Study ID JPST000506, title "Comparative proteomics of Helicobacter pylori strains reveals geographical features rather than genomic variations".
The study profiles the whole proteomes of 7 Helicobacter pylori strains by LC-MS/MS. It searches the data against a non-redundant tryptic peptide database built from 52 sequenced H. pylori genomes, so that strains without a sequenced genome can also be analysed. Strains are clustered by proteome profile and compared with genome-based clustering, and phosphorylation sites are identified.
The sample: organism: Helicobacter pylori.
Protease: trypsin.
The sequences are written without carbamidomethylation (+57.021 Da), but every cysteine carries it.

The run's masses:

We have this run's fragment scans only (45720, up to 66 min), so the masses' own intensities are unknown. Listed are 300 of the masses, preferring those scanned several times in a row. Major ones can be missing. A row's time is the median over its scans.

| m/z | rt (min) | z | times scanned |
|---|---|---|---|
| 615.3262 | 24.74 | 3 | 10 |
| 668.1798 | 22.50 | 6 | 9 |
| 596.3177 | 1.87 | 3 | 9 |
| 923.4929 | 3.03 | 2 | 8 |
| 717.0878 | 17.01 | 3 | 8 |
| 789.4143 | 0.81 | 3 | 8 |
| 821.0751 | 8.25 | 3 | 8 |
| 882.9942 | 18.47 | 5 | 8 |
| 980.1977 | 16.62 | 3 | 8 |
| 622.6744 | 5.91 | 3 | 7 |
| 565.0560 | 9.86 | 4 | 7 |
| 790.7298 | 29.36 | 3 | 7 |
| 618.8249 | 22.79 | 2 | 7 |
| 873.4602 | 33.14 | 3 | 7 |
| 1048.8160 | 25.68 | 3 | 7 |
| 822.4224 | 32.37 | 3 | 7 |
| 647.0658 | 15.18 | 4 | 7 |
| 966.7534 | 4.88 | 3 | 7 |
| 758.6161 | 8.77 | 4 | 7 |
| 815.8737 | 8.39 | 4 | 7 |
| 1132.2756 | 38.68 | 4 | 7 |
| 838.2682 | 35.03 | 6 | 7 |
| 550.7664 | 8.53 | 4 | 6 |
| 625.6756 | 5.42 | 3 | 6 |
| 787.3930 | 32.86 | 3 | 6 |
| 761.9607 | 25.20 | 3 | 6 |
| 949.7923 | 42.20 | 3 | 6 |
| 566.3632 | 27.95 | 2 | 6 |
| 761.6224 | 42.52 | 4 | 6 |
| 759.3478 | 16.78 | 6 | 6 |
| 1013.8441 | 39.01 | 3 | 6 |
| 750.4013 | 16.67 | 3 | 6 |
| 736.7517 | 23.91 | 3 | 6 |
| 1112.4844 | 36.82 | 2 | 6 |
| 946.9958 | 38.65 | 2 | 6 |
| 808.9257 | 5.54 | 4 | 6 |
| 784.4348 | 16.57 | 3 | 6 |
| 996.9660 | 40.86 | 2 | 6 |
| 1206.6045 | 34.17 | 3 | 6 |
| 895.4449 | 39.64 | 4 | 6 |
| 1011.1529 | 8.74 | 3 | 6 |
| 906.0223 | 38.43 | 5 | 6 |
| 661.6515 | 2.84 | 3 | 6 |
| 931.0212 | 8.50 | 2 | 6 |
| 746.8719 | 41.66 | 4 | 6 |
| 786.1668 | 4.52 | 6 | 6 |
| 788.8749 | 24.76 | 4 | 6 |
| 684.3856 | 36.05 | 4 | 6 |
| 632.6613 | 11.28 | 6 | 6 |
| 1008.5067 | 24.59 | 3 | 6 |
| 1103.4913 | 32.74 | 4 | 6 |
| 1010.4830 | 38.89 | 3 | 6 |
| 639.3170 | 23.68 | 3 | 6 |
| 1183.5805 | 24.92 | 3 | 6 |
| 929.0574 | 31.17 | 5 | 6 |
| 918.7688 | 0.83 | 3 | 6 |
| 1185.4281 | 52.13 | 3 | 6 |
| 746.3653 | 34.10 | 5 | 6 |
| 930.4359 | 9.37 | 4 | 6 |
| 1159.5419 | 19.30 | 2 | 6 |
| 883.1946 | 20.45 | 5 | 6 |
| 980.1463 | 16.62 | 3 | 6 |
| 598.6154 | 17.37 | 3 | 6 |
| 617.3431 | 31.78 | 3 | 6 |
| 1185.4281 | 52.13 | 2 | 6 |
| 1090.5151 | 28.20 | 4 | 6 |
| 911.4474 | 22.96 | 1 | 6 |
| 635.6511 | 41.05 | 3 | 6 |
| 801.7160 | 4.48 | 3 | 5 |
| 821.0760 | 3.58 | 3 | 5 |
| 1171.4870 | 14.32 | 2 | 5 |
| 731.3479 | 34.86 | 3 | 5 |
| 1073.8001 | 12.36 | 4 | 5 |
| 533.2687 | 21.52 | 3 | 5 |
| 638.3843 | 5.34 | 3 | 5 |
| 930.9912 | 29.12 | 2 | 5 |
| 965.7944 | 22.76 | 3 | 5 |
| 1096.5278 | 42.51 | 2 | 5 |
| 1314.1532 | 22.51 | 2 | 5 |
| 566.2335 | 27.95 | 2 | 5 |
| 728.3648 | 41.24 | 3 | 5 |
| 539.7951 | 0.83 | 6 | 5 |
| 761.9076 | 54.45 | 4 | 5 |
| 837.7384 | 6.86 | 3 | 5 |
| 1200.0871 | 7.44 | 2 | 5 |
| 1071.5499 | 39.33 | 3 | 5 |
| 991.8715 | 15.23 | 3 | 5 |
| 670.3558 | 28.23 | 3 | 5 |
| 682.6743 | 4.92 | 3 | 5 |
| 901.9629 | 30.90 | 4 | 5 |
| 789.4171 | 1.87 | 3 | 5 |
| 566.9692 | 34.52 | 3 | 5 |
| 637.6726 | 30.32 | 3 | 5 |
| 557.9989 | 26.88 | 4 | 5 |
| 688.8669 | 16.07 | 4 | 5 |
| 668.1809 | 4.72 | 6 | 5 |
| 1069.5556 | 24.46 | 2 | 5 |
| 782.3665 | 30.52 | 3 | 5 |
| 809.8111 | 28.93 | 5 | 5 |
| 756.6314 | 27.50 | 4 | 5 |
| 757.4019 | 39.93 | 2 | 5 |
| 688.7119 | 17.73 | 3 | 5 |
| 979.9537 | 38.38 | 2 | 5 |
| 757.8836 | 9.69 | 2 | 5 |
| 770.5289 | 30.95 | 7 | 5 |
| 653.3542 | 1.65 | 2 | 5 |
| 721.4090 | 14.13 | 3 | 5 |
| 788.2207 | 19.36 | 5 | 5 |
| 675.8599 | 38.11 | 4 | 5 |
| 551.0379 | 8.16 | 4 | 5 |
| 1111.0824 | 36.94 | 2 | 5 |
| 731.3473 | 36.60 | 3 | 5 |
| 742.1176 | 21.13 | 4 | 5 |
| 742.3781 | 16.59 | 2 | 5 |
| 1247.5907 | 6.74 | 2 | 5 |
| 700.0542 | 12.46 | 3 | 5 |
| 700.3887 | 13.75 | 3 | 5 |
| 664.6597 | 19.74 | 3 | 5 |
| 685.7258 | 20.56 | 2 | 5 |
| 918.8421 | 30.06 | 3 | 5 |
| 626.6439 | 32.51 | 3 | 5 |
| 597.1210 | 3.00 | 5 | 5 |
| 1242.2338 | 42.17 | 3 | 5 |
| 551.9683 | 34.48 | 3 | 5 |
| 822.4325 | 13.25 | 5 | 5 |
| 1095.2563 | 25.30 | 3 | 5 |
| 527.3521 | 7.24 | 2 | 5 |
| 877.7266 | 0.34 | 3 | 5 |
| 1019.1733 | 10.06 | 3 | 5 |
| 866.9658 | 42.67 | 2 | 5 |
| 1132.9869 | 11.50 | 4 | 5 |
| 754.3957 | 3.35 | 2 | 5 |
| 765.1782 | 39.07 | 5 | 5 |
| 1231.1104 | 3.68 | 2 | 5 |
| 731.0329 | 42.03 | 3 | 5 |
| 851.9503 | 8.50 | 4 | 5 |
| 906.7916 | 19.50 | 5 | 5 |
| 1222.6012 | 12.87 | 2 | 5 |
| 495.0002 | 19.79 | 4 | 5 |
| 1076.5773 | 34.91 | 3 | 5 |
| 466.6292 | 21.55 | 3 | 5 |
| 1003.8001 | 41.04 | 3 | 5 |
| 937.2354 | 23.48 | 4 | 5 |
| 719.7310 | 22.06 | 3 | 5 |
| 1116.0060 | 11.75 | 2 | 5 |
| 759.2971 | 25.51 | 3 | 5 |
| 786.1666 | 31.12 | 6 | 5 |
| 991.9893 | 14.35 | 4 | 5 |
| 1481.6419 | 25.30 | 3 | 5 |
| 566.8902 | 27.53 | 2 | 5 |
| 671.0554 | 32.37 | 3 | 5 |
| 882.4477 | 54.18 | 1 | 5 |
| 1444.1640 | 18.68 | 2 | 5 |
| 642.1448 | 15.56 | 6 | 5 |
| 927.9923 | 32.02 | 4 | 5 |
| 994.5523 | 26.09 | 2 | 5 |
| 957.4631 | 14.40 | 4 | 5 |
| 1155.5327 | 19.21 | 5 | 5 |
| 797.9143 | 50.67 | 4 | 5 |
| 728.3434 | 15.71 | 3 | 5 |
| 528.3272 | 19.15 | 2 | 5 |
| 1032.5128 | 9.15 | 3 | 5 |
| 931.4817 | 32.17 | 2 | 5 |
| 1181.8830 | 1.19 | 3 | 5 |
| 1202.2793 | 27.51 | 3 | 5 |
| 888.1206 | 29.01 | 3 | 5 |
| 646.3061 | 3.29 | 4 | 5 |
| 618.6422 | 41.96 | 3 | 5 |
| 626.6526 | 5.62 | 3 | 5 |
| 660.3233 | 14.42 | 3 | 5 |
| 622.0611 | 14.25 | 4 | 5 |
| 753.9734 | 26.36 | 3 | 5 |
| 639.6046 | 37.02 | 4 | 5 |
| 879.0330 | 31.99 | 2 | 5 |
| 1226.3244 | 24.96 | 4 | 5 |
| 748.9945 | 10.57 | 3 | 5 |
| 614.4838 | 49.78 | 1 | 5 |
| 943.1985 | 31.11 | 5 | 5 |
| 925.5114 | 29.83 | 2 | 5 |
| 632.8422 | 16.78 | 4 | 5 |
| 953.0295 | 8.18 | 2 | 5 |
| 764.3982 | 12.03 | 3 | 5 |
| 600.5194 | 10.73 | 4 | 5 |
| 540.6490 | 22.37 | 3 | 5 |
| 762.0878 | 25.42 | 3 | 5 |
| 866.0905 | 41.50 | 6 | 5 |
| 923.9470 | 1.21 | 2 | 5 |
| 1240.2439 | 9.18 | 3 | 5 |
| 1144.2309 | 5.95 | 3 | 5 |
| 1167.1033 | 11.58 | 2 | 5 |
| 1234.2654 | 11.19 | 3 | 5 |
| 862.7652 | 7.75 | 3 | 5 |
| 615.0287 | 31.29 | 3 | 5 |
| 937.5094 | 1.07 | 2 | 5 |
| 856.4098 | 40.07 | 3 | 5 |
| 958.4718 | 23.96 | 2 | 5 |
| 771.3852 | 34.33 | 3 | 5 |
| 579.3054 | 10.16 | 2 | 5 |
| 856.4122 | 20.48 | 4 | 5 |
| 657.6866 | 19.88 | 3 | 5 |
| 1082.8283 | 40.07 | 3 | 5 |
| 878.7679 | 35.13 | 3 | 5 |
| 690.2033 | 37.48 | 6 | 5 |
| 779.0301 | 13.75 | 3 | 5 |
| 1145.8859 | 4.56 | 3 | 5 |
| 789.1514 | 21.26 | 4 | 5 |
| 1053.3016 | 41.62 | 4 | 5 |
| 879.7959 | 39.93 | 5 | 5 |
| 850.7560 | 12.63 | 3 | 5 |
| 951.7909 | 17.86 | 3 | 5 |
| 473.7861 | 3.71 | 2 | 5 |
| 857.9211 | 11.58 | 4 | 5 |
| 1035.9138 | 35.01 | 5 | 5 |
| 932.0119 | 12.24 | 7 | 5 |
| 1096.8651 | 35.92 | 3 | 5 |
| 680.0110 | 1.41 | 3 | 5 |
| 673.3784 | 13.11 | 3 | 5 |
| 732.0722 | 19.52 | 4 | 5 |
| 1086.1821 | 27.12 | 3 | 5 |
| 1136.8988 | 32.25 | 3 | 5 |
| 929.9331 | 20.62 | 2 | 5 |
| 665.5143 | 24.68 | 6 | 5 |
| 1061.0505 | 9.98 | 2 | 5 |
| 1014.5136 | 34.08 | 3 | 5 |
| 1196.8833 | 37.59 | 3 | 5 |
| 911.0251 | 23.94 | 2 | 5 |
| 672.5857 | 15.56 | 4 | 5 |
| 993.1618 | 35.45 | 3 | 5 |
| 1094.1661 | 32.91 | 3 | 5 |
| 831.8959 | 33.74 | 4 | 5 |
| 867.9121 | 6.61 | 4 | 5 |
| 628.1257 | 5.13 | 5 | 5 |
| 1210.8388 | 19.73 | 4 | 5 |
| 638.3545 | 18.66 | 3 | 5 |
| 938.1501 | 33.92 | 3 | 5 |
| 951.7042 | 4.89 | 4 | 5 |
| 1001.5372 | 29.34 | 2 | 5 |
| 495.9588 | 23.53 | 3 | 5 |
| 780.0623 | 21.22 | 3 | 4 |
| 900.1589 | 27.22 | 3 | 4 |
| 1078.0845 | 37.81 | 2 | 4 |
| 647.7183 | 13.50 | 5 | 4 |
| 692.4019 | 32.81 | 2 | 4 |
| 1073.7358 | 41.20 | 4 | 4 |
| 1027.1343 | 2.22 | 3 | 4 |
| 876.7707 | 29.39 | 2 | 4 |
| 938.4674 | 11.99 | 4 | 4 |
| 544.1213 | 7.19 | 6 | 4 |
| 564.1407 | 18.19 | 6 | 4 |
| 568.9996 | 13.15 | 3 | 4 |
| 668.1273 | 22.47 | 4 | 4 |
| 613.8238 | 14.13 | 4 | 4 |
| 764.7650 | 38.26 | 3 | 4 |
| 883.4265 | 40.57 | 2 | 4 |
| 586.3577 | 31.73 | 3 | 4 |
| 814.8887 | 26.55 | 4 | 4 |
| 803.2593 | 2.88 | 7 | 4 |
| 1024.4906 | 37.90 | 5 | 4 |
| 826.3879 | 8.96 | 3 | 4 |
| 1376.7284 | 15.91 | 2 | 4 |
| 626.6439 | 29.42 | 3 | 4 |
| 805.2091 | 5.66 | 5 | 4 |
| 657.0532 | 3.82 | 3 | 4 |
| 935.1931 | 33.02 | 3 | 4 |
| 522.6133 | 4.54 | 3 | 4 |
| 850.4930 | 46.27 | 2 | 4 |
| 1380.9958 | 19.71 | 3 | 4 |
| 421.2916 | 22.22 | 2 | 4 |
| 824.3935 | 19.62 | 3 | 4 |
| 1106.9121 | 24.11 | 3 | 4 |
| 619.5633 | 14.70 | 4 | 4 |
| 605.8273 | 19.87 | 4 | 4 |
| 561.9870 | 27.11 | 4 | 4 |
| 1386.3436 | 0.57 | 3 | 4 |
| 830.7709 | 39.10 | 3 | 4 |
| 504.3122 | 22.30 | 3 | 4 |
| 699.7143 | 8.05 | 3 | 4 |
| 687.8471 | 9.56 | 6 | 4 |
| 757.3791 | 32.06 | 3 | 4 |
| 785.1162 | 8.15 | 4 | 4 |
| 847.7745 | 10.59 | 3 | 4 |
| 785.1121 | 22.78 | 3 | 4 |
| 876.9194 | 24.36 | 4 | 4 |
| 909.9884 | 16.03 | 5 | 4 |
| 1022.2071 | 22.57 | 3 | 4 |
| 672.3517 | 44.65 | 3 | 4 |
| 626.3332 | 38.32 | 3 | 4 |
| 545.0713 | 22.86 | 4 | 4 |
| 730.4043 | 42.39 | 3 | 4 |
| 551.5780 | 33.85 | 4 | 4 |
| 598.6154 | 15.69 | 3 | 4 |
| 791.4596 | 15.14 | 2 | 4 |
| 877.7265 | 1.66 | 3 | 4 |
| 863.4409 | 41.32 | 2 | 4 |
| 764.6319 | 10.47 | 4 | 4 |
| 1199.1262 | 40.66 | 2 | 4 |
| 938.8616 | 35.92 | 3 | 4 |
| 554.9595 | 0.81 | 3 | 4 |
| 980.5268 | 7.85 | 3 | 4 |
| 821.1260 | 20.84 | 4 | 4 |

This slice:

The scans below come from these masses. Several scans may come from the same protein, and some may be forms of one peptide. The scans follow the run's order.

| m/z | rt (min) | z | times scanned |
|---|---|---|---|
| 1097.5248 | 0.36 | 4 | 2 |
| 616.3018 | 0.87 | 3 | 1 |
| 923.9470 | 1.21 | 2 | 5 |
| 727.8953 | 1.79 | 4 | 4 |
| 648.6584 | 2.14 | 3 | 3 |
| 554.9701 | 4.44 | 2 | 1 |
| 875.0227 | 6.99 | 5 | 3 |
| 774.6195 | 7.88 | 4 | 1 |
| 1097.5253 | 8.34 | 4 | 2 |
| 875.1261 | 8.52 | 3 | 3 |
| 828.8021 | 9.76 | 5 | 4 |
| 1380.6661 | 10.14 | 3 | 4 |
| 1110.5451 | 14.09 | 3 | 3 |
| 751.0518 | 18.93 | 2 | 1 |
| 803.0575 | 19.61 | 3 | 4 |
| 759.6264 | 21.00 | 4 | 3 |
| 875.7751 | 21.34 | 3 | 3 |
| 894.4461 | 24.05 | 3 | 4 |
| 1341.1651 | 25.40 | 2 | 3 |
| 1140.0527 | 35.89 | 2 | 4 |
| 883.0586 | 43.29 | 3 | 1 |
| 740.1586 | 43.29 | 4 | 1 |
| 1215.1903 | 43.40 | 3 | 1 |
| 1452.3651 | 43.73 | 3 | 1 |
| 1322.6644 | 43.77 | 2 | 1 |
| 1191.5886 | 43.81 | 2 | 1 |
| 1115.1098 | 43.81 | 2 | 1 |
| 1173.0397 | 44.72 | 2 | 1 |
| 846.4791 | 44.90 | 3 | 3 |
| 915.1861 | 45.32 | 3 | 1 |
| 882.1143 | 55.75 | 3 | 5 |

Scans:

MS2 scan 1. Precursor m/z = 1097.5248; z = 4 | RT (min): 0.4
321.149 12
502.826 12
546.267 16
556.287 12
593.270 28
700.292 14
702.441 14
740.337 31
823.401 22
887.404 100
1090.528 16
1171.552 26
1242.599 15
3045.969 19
Sequence: VLSTIGSQTNYGTNTNFPNM[+15.9949]QQQLTYLNAANVFFNAM[+15.9949]NK (60%)
Interpreted peaks: 887.404 y7, 740.337 y6, 593.270 y5, 1171.552 y10, 1242.599 y11

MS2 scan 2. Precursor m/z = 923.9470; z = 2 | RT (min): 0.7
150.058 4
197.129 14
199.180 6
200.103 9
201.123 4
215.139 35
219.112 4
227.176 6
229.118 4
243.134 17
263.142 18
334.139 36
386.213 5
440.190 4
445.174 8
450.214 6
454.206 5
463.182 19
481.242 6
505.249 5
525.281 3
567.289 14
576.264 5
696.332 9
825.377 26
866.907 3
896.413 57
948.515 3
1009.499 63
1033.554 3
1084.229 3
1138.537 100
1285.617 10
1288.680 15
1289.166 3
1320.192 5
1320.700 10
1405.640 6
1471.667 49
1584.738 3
Sequence: TTHNIEEAIEFADILM (99%)
Interpreted peaks: 1138.537 b10, 1009.499 b9, 896.413 b8, 1471.667 b13, 334.139 int FAD, 215.139 int IE-CO, 825.377 b7, 463.182 int EFAD, 263.142 y2, 243.134 int IE, 567.289 b5, 1285.617 b11, 696.332 b6, 199.180 int IL-CO, 227.176 int IL, 505.249 b9^2, 454.206 b4, 201.123 int DI-CO, 229.118 int DI, 219.112 int FA, 150.058 y1, 440.190 b8-NH3^2, 1584.738 b14

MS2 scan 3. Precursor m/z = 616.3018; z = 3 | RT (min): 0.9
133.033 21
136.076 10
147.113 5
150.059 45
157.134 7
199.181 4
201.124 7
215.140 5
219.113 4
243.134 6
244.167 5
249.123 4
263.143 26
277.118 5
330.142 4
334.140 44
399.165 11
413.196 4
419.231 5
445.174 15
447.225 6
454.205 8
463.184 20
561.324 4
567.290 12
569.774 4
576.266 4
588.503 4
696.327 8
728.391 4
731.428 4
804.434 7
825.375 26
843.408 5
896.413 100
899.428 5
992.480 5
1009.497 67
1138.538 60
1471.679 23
Same neutral mass as scan 2, at another charge and at about the same time. Recurring here: scan 2's b6, b7, b8, b9, b10, b13, y1 and y2.
Sequence: TTHNIEEAIEFADILM (99%)
Interpreted peaks: 896.413 b8, 1009.497 b9, 1138.538 b10, 150.059 y1, 334.140 int FAD, 263.143 y2, 825.375 b7, 1471.679 b13, 463.184 int EFAD, 567.290 b5, 696.327 b6, 454.205 b4, 243.134 int IE, 447.225 int FADI, 992.480 b9-NH3, 277.118 int EF, 215.140 int IE-CO, 569.774 b10^2, 249.123 int EF-CO, 219.113 int FA, 413.196 b7^2

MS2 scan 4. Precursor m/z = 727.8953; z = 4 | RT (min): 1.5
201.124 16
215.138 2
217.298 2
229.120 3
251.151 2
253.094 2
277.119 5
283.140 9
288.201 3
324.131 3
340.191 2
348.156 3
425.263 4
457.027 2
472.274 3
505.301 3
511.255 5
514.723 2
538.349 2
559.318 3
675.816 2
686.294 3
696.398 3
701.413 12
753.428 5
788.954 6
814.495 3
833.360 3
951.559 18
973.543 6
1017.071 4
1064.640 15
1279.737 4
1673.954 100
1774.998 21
Sequence: SLFEASEISGITPANLDVLHLYIHLR (99%)
Interpreted peaks: 1673.954 y14, 1774.998 y15, 951.559 y7, 201.124 b2, 1064.640 y8, 701.413 y5, 283.140 int PAN, 788.954 y13^2, 277.119 int FE, 753.428 y12^2, 511.255 int PANLD, 425.263 y3, 229.120 int LD, 288.201 y2, 814.495 y6, 348.156 int FEA, 538.349 y4, 251.151 int LH, 215.138 int IT

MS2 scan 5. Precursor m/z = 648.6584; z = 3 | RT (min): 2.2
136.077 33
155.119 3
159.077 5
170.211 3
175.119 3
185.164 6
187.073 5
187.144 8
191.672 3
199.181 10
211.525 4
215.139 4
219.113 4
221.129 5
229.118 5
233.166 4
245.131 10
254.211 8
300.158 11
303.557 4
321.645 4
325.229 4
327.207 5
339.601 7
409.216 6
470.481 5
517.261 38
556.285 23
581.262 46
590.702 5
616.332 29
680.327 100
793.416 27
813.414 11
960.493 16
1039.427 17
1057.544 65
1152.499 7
Sequence: GEIMEIDVPFGSIFAYR (99%)
Interpreted peaks: 1057.544 y9, 136.077 immonium Y, 556.285 y4, 960.493 y8, 300.158 b3, 813.414 y7, 409.216 y3, 187.073 b2, 159.077 a2, 175.119 y1

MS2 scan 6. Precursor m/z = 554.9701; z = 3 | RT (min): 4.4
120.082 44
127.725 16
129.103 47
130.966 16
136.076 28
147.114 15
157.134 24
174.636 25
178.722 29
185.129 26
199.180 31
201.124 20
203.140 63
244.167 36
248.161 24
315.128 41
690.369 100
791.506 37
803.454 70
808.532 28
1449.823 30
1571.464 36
Sequence: NEAYIGVLIDDLVTK (90%)
Interpreted peaks: 690.369 y6, 803.454 y7, 129.103 y1-H2O, 315.128 b3, 136.076 immonium Y, 248.161 y2, 147.114 y1

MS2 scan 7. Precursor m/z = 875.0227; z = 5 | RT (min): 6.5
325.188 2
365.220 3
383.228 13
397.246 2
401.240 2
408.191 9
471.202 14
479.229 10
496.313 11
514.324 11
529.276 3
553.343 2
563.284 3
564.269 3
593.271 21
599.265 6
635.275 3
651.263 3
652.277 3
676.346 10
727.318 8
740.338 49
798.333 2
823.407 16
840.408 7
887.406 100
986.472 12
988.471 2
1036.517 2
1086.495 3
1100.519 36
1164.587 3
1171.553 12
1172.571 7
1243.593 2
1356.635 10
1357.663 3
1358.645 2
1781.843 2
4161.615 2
Sequence: VLSTIGSQTNYGTNTNFPNMQQQLTYLNAANVFFNAM[+15.9949]NK (90%)
Interpreted peaks: 887.406 y7, 740.338 y6, 1100.519 y9, 593.271 y5, 823.407 y7-CH4SO, 471.202 int PNMQ, 383.228 b4-H2O, 986.472 y8, 1171.553 y10, 514.324 b5, 496.313 b5-H2O, 1356.635 y12, 479.229 y4, 408.191 y3, 727.318 int PNMQQQ, 1172.571 y20-H2O^2, 1164.587 b11, 529.276 y5-CH4SO, 401.240 b4, 1036.517 y9-CH4SO, 1781.843 b17-NH3

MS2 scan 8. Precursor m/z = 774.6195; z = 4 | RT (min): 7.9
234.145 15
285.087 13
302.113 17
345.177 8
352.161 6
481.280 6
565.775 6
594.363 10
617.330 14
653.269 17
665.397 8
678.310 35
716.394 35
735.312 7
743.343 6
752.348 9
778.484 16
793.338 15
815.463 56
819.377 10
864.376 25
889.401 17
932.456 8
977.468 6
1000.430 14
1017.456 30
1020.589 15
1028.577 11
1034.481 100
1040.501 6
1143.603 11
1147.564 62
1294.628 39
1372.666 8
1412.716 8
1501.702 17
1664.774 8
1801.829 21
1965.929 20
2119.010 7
Sequence: WDVHDVHQILEEYHFIGLADWEESK (99%)
Interpreted peaks: 1034.481 y9, 1147.564 y10, 1294.628 y11, 678.310 y5, 1017.456 b8, 864.376 y7, 1801.829 b14, 1965.929 y16, 302.113 b2, 1501.702 b12, 653.269 b5, 889.401 b7, 234.145 y2, 793.338 y6, 1000.430 b8-NH3, 1372.666 b11, 1664.774 b13, 345.177 y3-H2O, 2119.010 b17, 352.161 int DVH, 977.468 y8, 565.775 b9^2

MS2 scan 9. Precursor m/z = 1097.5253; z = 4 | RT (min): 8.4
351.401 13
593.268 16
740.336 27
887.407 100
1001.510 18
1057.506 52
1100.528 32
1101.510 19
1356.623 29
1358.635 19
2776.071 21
Compared with scan 7, this peptide measures about 15.99 Da heavier. The peaks in common include scan 7's y5, y6, y7, y9 and y12.
Sequence: VLSTIGSQTNYGTNTNFPNM[+15.9949]QQQLTYLNAANVFFNAM[+15.9949]NK (60%)
Interpreted peaks: 887.407 y7, 1100.528 y9, 1356.623 y12, 740.336 y6, 1001.510 b10, 593.268 y5

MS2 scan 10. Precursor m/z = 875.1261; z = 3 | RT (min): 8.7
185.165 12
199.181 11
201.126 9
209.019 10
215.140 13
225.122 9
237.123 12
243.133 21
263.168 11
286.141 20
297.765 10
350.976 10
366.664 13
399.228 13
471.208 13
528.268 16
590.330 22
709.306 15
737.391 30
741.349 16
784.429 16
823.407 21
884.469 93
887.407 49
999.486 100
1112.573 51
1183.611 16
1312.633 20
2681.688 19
Sequence: GDIIEISGLEGKVEALDFFNTSLR (90%)
Interpreted peaks: 999.486 y8, 884.469 y7, 1112.573 y9, 737.391 y6, 590.330 y5, 243.133 int IE, 286.141 b3, 1312.633 y11, 1183.611 y10, 528.268 b5, 215.140 int IE-CO, 399.228 b4, 225.122 int IE-H2O

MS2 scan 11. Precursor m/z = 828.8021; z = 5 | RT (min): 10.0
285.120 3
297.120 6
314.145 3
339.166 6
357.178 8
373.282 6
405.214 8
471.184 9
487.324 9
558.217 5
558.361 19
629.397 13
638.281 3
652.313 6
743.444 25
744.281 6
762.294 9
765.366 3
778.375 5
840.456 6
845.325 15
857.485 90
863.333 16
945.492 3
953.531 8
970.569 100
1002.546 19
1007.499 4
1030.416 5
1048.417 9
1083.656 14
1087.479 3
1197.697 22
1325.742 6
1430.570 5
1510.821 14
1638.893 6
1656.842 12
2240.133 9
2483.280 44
Sequence: N[+0.9840]GASGTSDATGQNGQTYSQSAIQYLQGQQNILNNAANLLK (85%)
Interpreted peaks: 970.569 y9, 857.485 y8, 743.444 y7, 1197.697 y11, 558.361 y5, 863.333 b10, 845.325 b10-H2O, 1083.656 y10, 1510.821 y14, 629.397 y6, 1048.417 b12, 762.294 b9, 471.184 b6-H2O, 487.324 y4, 405.214 int IQY, 953.531 y9-NH3, 1325.742 y12, 373.282 y3, 1638.893 y15, 744.281 b9-H2O, 840.456 y8-NH3, 558.217 b7-H2O, 1430.570 b16-H2O, 1030.416 b12-H2O, 314.145 int QGQ

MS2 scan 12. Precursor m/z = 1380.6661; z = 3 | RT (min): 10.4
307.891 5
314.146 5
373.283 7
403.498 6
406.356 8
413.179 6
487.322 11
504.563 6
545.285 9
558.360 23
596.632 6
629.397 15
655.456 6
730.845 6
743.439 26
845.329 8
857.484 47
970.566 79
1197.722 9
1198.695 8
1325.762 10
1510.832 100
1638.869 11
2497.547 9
The same neutral mass as scan 11, at another charge and at about the same time. The peaks in common include scan 11's y4, y5, y6, y7, y8, y9, y12 and y14.
Sequence: N[+0.9840]GASGTSDATGQNGQTYSQSAIQYLQGQQNILNNAANLLK (55%); NGASGTSDATGQN[+0.9840]GQTYSQSAIQYLQGQQNILNNAANLLK (30%)
Interpreted peaks, taking the likeliest candidate: 1510.832 y14, 970.566 y9, 857.484 y8, 743.439 y7, 558.360 y5, 629.397 y6, 487.322 y4, 1325.762 y12, 845.329 b10-H2O, 373.283 y3, 314.146 int QGQ

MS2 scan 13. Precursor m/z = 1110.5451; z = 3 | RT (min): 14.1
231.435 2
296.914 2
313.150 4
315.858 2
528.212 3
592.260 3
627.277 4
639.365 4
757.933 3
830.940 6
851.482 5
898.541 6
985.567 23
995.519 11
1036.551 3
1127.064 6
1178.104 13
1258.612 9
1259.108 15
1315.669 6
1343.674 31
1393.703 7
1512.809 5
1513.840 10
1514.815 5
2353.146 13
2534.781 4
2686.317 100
Sequence: STQNNVGLYTYGVGTDVLYNIFSRSYQNR (60%)
Interpreted peaks: 2686.317 y23, 1343.674 y23^2, 1259.108 y21^2+i, 2353.146 y20, 1258.612 y21^2, 627.277 b6-NH3, 528.212 b5-NH3

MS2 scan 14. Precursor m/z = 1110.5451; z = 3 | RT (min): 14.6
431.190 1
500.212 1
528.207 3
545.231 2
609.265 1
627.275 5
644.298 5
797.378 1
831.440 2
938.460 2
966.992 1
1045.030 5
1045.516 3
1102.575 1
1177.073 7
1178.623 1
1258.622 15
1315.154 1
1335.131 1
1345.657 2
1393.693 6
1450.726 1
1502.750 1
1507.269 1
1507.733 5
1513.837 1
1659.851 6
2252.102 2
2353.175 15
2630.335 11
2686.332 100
Sequence: STQNNVGLYTYGVGTDVLYNIFSRSYQNR (90%)
Interpreted peaks: 2686.332 y23, 1258.622 y21^2, 2353.175 y20, 1177.073 y20^2, 1659.851 y13, 1045.030 y18^2, 644.298 b6, 627.275 b6-NH3, 528.207 b5-NH3, 545.231 b5, 2252.102 y19, 938.460 y15^2, 431.190 b4, 1335.131 y23-NH3^2, 1507.269 y26^2, 1315.154 y22^2, 797.378 b8-NH3, 966.992 y16^2

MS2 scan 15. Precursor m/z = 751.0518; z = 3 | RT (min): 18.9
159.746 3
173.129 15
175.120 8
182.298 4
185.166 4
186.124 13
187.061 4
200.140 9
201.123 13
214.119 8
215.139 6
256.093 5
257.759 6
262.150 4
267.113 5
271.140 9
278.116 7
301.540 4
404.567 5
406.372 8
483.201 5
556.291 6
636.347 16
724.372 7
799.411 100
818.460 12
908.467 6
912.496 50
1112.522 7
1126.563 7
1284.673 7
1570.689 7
Sequence: NVGLYTYGVGTDVLYNIFSR (90%)
Interpreted peaks: 799.411 y6, 912.496 y7, 636.347 y5, 186.124 a2, 271.140 b3, 175.120 y1, 214.119 b2, 1284.673 y11, 278.116 int YN, 262.150 y2

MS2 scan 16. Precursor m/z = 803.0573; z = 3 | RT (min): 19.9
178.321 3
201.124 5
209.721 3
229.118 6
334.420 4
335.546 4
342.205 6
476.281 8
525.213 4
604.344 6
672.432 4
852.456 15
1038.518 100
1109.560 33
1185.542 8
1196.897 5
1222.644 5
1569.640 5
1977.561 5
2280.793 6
Sequence: SVDM[+15.9949]GFFSGIQLAGETFQSTLR (90%)
Interpreted peaks: 1038.518 y9, 1109.560 y10, 852.456 y7, 476.281 y4, 1185.542 b11, 604.344 y5, 1222.644 y11

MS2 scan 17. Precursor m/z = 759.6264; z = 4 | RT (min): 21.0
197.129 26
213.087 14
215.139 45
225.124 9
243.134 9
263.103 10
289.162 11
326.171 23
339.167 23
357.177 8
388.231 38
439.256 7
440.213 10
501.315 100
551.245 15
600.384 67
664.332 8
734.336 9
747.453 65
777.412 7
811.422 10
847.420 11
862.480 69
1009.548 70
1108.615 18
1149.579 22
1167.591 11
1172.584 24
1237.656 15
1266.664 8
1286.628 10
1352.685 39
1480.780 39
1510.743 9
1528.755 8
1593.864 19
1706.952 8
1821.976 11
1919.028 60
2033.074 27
Sequence: EIKHFCALANMEKIQQNDYNLSVNR (60%)
Interpreted peaks: 215.139 a2, 388.231 y3, 289.162 y2, 225.124 b2-H2O, 243.134 b2
Likely co-fragmented peptide: EINPDIIKDEVFDFVIVNR/3 at m/z 759.07, with 357.177 b3, 501.315 y4, 600.384 y5, 747.453 y6, 862.480 y7, 1009.548 y8, 1108.615 y9, 1167.591 b10, 1237.656 y10, 1266.664 b11, 1352.685 y11, 1480.780 y12, 1528.755 b13, 1593.864 y13, 1706.952 y14, 1821.976 y15, 1919.028 y16, 2033.074 y17

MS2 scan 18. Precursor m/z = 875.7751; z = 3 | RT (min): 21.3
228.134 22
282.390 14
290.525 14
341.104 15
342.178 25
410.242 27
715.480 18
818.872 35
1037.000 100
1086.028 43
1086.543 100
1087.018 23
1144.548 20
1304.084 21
Sequence: VGANLVTYGVGTDFLYNFFERSR (60%)
Interpreted peaks: 1086.028 y18^2, 342.178 b4, 228.134 b3

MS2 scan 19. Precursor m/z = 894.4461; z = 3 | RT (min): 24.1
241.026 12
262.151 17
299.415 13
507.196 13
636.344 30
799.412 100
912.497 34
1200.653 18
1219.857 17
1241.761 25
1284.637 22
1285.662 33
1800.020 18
Compared with scan 15, this peptide measures about 430.18 Da heavier. Recurring here: that scan's y2, y5, y6 and y7.
Sequence: STQNNVGLYTYGVGTDVLYNIFSR (60%)
Interpreted peaks: 799.412 y6, 912.497 y7, 636.344 y5, 1284.637 y11, 262.151 y2

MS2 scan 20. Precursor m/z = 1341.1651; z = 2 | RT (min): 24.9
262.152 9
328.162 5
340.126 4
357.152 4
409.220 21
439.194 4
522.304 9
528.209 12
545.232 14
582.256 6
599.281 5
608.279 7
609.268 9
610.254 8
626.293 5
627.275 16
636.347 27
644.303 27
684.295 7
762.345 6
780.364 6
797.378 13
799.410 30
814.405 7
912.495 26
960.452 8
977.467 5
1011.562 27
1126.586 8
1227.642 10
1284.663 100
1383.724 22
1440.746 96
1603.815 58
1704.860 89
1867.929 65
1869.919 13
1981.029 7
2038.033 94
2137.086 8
Compared with scan 15, this peptide measures about 430.18 Da heavier. The peaks in common include scan 15's y2, y5, y6, y7 and y11. Shifted by that mass: scan 15's b2 to 644.303 (b6 here).
Sequence: STQNNVGLYTYGVGTDVLYNIFSR (99%)
Interpreted peaks: 1284.663 y11, 1440.746 y13, 2038.033 y18, 1704.860 y15, 1867.929 y16, 1603.815 y14, 799.410 y6, 636.347 y5, 644.303 b6, 1011.562 y8, 912.495 y7, 1383.724 y12, 409.220 y3, 627.275 b6-NH3, 545.232 b5, 797.378 b8-NH3, 528.209 b5-NH3, 1227.642 y10, 522.304 y4, 262.152 y2, 1126.586 y9, 960.452 b9-NH3, 2137.086 y19, 814.405 b8, 684.295 b7-NH3, 328.162 int NNV, 626.293 b6-H2O, 977.467 b9, 357.152 int QNN

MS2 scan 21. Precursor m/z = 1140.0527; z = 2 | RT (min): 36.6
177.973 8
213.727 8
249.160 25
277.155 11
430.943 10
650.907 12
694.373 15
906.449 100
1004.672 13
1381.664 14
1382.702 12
Sequence: YLLNCSFFQSLPDYWGLR (60%)
Interpreted peaks: 906.449 y7, 249.160 a2, 694.373 y5, 1381.664 y11, 277.155 b2

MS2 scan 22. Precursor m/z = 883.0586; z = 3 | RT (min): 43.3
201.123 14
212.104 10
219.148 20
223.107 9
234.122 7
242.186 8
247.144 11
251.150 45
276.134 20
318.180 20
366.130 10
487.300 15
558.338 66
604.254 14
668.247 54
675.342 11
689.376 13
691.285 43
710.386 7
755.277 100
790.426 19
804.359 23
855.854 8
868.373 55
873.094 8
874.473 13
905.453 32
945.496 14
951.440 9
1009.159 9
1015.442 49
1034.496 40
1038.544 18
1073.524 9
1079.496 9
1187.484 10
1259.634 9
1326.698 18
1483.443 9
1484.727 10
Sequence: FVAFGGDGASYDIGFQFISGCM[+15.9949]ER (90%)
Interpreted peaks: 755.277 y6, 868.373 y7, 668.247 y5, 1015.442 y8, 691.285 y6-CH4SO, 804.359 b9-H2O, 219.148 a2, 276.134 int AFG, 318.180 b3, 604.254 y5-CH4SO, 247.144 b2, 366.130 int SYD, 1187.484 b12, 1079.496 y9-CH4SO

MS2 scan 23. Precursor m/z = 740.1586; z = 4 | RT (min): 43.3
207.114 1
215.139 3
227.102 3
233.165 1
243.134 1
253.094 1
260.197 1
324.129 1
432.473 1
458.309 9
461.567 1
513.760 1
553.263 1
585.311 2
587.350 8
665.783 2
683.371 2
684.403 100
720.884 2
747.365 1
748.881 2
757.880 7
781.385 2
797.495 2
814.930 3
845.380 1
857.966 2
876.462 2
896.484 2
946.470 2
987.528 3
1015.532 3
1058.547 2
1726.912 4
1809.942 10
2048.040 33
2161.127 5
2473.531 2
Sequence: EQEAILHLVQTHDLVTYGLIPELIGR (90%)
Interpreted peaks: 684.403 y6, 2048.040 b18, 1809.942 b16-H2O, 458.309 y4, 587.350 y5, 757.880 b13^2, 2161.127 b19, 1726.912 b15, 215.139 int EL-CO, 227.102 int PE, 748.881 b13-H2O^2, 243.134 int EL, 553.263 b5-H2O, 253.094 int HD

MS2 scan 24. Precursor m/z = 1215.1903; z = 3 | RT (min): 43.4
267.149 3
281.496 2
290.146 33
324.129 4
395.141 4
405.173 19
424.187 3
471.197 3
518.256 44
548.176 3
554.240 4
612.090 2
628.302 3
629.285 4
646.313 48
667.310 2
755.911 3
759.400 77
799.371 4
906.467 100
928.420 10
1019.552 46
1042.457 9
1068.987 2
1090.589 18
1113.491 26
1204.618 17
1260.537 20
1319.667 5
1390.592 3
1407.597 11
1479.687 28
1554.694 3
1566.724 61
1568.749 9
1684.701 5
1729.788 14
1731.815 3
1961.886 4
Sequence: DAHFTLNENAM[+15.9949]FFECAYSCDNALFLQLDDR (99%)
Interpreted peaks: 906.467 y7, 759.400 y6, 1566.724 y13, 646.313 y5, 1019.552 y8, 518.256 y4, 290.146 y2, 1479.687 y12, 1113.491 b10, 1260.537 b11, 405.173 y3, 1090.589 y9, 1204.618 y10, 1729.788 y14, 1407.597 b12, 928.420 b8, 1042.457 b9, 1319.667 y11, 629.285 y5-NH3, 324.129 b3, 799.371 b7, 395.141 int CAY, 554.240 b5-H2O, 628.302 y5-H2O, 424.187 int FFE, 471.197 b4, 667.310 b6-H2O

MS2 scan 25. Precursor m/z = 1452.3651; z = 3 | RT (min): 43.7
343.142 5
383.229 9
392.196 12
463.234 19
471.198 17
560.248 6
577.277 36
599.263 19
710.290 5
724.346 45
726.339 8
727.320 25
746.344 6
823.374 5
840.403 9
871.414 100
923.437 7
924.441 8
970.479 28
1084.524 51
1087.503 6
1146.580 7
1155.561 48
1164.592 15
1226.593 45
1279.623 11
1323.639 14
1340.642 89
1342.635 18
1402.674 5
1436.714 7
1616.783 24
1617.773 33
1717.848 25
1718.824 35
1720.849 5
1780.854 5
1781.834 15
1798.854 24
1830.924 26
Compared with scan 7, this peptide measures about 16.00 Da lighter. Shared peaks include scan 7's b11. Moved by the same mass: that scan's y3 to 392.196, y4 to 463.234, y5 to 577.277, y6 to 724.346, y7 to 871.414.
Sequence: VLSTIGSQTNYGTNTNFPNMQQQLTYLNAANVFFNAMNK (90%)
Interpreted peaks: 871.414 y7, 1340.642 y12, 1084.524 y9, 1155.561 y10, 724.346 y6, 1226.593 y11, 577.277 y5, 1617.773 y14+i, 970.479 y8, 1830.924 y16, 1717.848 y15, 727.320 int PNMQQQ, 1616.783 y14, 1798.854 b17, 463.234 y4, 599.263 int PNMQQ, 1781.834 b17-NH3, 1164.592 b11, 392.196 y3, 383.229 b4-H2O, 1146.580 b11-H2O, 1436.714 b14, 560.248 y5-NH3, 343.142 int PNM, 1780.854 b17-H2O

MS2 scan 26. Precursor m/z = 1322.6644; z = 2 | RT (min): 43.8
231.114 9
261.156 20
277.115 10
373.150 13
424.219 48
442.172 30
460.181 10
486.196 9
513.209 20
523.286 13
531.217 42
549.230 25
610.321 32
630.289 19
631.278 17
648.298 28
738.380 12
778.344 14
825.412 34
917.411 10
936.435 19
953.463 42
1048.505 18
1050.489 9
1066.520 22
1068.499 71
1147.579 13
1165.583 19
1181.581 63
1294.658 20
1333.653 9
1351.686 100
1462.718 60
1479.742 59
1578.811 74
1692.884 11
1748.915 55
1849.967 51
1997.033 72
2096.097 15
Sequence: EFNSAVFTGLVQGIIDQSQSVYNK (99%)
Interpreted peaks: 1351.686 y12, 1578.811 y14, 1997.033 y18, 1068.499 y9, 1181.581 y10, 1462.718 y13-NH3, 1479.742 y13, 1748.915 y16, 1849.967 y17, 424.219 y3, 953.463 y8, 531.217 b5-H2O, 825.412 y7, 610.321 y5, 648.298 b6, 549.230 b5, 1066.520 b10, 1294.658 y11, 261.156 y2, 1165.583 b11, 936.435 y8-NH3, 630.289 b6-H2O, 1048.505 b10-H2O, 631.278 b6-NH3, 2096.097 y19, 778.344 b7-NH3, 1147.579 b11-H2O, 373.150 b3-H2O, 523.286 y4, 738.380 y6, 277.115 b2, 460.181 b4-H2O, 1333.653 b13-NH3, 1050.489 y9-H2O

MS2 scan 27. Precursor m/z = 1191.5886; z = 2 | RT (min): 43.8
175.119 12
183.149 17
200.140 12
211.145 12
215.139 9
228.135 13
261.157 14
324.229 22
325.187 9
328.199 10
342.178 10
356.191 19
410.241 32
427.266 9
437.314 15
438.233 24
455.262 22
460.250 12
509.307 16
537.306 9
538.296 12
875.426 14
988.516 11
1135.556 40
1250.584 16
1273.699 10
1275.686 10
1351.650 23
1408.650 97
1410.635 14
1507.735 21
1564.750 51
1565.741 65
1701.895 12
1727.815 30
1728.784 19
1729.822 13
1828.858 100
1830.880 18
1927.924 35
Sequence: VGANLVTYGVGTDFLYNFFER (99%)
Interpreted peaks: 1828.858 y15, 1408.650 y11, 1565.741 y13+i, 1564.750 y13, 1135.556 y8, 1927.924 y16, 1727.815 y14, 438.233 b5-NH3, 1351.650 y10, 455.262 b5, 1507.735 y12, 356.191 int GANL, 1250.584 y9, 228.135 b3, 175.119 y1, 200.140 a3, 342.178 b4, 427.266 a5, 537.306 b6-NH3

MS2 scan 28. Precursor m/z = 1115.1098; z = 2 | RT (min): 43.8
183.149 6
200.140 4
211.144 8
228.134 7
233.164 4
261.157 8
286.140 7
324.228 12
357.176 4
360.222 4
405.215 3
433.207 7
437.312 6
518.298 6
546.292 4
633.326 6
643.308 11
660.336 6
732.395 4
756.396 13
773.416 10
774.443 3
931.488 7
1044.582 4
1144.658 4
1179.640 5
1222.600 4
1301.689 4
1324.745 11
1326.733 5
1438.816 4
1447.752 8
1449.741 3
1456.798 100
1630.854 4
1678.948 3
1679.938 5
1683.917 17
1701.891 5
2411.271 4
Sequence: GIDFINIPTTLLAQVDASVGGK (99%)
Interpreted peaks: 1456.798 y15, 1683.917 y17, 756.396 b7-NH3, 643.308 b6-NH3, 773.416 b7, 211.144 int IP, 261.157 y3, 433.207 b4, 286.140 b3, 228.134 int IN, 931.488 y10, 633.326 y7, 183.149 int IP-CO, 660.336 b6, 518.298 y6, 200.140 int IN-CO, 1044.582 y11, 1438.816 y15-H2O, 546.292 b5, 360.222 y4, 732.395 y8, 405.215 a4

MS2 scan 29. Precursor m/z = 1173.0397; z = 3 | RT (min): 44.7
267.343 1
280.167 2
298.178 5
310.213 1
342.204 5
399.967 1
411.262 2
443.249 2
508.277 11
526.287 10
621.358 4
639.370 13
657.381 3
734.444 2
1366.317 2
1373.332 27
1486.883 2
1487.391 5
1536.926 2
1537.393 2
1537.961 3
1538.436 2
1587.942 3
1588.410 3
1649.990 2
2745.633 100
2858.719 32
Sequence: DILTTLLPLVVLFLIFYFLIVRPQRQQQK with an M+2 precursor (60%)
Interpreted peaks: 2745.633 y22, 2858.719 y23, 1373.332 y22^2, 639.370 b6-H2O, 526.287 b5-H2O, 342.204 b3, 657.381 b6, 443.249 b4, 1536.926 y25^2, 310.213 int PLV

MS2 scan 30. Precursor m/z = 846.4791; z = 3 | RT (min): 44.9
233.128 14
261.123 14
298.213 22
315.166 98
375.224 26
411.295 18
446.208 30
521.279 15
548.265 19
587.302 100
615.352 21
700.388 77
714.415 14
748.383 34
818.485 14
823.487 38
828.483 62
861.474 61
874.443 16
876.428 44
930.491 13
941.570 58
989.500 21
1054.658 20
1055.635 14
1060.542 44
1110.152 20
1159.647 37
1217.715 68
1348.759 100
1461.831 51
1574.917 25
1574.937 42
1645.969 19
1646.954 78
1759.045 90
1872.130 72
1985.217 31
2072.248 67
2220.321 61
Sequence: M[+15.9949]NFGLSLIFLVLILKGVQCEVK (60%)
Interpreted peaks: 1759.045 y15, 1872.130 y16, 2072.248 y18, 823.487 y14^2, 375.224 y3, 1645.969 y14, 874.443 b8-H2O

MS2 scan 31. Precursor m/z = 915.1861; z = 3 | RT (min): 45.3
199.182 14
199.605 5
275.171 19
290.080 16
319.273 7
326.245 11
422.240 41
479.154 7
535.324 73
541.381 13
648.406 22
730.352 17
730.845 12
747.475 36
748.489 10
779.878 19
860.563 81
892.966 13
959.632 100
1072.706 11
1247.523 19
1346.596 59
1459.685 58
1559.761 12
Sequence: [+42.0106]-M[+15.9949]GGFTSVWHWVIVLLVIVLLFGAK (95%)
Interpreted peaks: 959.632 y9, 860.563 y8, 535.324 y5, 1346.596 b11, 1459.685 b12, 422.240 y4, 747.475 y7, 648.406 y6, 779.878 b13^2, 1247.523 b10, 275.171 y3, 730.352 b12^2, 892.966 b15^2, 1072.706 y10, 326.245 int IVL

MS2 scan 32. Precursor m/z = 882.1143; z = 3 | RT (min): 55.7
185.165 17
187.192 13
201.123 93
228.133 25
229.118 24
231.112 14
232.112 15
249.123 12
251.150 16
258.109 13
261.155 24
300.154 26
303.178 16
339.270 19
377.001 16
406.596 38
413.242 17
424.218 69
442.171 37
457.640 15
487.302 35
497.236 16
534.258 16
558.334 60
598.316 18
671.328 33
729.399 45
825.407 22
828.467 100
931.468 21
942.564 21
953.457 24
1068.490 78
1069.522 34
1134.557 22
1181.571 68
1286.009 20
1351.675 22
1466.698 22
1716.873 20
The same neutral mass as scan 26, at another charge, but 12 min later. The peaks in common include scan 26's y2, y3, y7, y8, y9, y10 and y12.
Sequence: EFNSAVFTGLVQGIIDQSQSVYNK (90%)
Interpreted peaks: 1068.490 y9, 424.218 y3, 1181.571 y10, 953.457 y8, 261.155 y2, 1351.675 y12, 825.407 y7, 249.123 a2

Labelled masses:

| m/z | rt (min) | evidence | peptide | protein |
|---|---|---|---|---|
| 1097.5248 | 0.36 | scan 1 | VLSTIGSQTNYGTNTNFPNM[+15.9949]QQQLTYLNAANVFFNAM[+15.9949]NK (uncertain) | alpA, if the peptide is right |
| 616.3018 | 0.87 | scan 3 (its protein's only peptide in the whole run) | TTHNIEEAIEFADILM | pyrB (rests on one peptide) |
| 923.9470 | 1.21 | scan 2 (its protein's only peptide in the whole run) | TTHNIEEAIEFADILM | pyrB (rests on one peptide) |
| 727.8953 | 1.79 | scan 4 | SLFEASEISGITPANLDVLHLYIHLR | mnmG |
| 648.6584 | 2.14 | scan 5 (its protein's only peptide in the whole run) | GEIMEIDVPFGSIFAYR | Potassium transporter TrkA (A0A7K1NZ18) (rests on one peptide) |
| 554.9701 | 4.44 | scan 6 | NEAYIGVLIDDLVTK | a variant or close relative of mnmG |
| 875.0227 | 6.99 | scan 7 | VLSTIGSQTNYGTNTNFPNMQQQLTYLNAANVFFNAM[+15.9949]NK | alpA |
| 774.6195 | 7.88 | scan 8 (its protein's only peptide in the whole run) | WDVHDVHQILEEYHFIGLADWEESK | Pyruvate kinase (A0AAW8XEB6) (rests on one peptide) |
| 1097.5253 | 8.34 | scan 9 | VLSTIGSQTNYGTNTNFPNM[+15.9949]QQQLTYLNAANVFFNAM[+15.9949]NK (uncertain) | alpA, if the peptide is right |
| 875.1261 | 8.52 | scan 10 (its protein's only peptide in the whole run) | GDIIEISGLEGKVEALDFFNTSLR | Jhp915 (A7YMC3) (rests on one peptide) |
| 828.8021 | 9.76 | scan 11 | N[+0.9840]GASGTSDATGQNGQTYSQSAIQYLQGQQNILNNAANLLK | alpA |
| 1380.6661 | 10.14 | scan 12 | N[+0.9840]GASGTSDATGQNGQTYSQSAIQYLQGQQNILNNAANLLK (uncertain) | alpA |
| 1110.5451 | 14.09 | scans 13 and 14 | STQNNVGLYTYGVGTDVLYNIFSRSYQNR | alpA |
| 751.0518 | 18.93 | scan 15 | NVGLYTYGVGTDVLYNIFSR | alpA |
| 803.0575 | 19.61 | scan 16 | SVDM[+15.9949]GFFSGIQLAGETFQSTLR | alpA |
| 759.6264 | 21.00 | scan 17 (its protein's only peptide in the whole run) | EIKHFCALANMEKIQQNDYNLSVNR (uncertain) | site-specific DNA-methyltransferase (adenine-specific) (A0A7Z6UZ77), if the peptide is right (rests on one peptide) |
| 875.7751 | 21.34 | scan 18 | VGANLVTYGVGTDFLYNFFERSR (uncertain) | hopF, if the peptide is right |
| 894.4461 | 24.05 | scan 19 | STQNNVGLYTYGVGTDVLYNIFSR (uncertain) | alpA, if the peptide is right |
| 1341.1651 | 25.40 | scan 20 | STQNNVGLYTYGVGTDVLYNIFSR | alpA |
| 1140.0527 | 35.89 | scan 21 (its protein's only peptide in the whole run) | YLLNCSFFQSLPDYWGLR (uncertain) | Arginine decarboxylase (A0A1A9H900), if the peptide is right (rests on one peptide) |
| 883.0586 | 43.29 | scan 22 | FVAFGGDGASYDIGFQFISGCM[+15.9949]ER | a variant or close relative of Pyruvate ferredoxin oxidoreductase (A0A2A6WT82) |
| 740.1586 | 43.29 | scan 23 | EQEAILHLVQTHDLVTYGLIPELIGR | clpX |
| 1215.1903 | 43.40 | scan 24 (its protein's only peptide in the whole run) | DAHFTLNENAM[+15.9949]FFECAYSCDNALFLQLDDR | a variant or close relative of HP_1037 (rests on one peptide) |
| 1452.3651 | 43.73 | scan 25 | VLSTIGSQTNYGTNTNFPNMQQQLTYLNAANVFFNAMNK | alpA |
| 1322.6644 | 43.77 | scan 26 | EFNSAVFTGLVQGIIDQSQSVYNK | alpA |
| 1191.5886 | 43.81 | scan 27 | VGANLVTYGVGTDFLYNFFER | hopF |
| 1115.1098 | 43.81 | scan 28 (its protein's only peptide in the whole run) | GIDFINIPTTLLAQVDASVGGK | aroB (rests on one peptide) |
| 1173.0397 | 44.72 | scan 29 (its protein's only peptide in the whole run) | DILTTLLPLVVLFLIFYFLIVRPQRQQQK with an M+2 precursor (uncertain) | yajC, if the peptide is right (rests on one peptide) |
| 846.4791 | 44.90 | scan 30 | M[+15.9949]NFGLSLIFLVLILKGVQCEVK (uncertain) | - |
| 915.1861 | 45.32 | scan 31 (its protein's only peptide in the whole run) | [+42.0106]-M[+15.9949]GGFTSVWHWVIVLLVIVLLFGAK | tatA (rests on one peptide) |
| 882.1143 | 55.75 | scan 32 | EFNSAVFTGLVQGIIDQSQSVYNK | alpA |

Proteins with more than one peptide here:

- Scans 4 and 6: 2 peptides of tRNA uridine 5-carboxymethylaminomethyl modification enzyme MnmG (mnmG, P56138) or of its close relatives.
- Scans 7, 11, 12, 14, 15, 16, 20, 25, 26 and 32: 7 peptides of Adhesin (alpA, A0PAQ8). These scans cover residues 148-186, 192-231, 252-275 and 387-437 of its 517 residues. Scans 1, 9, 13 and 19 may belong here too.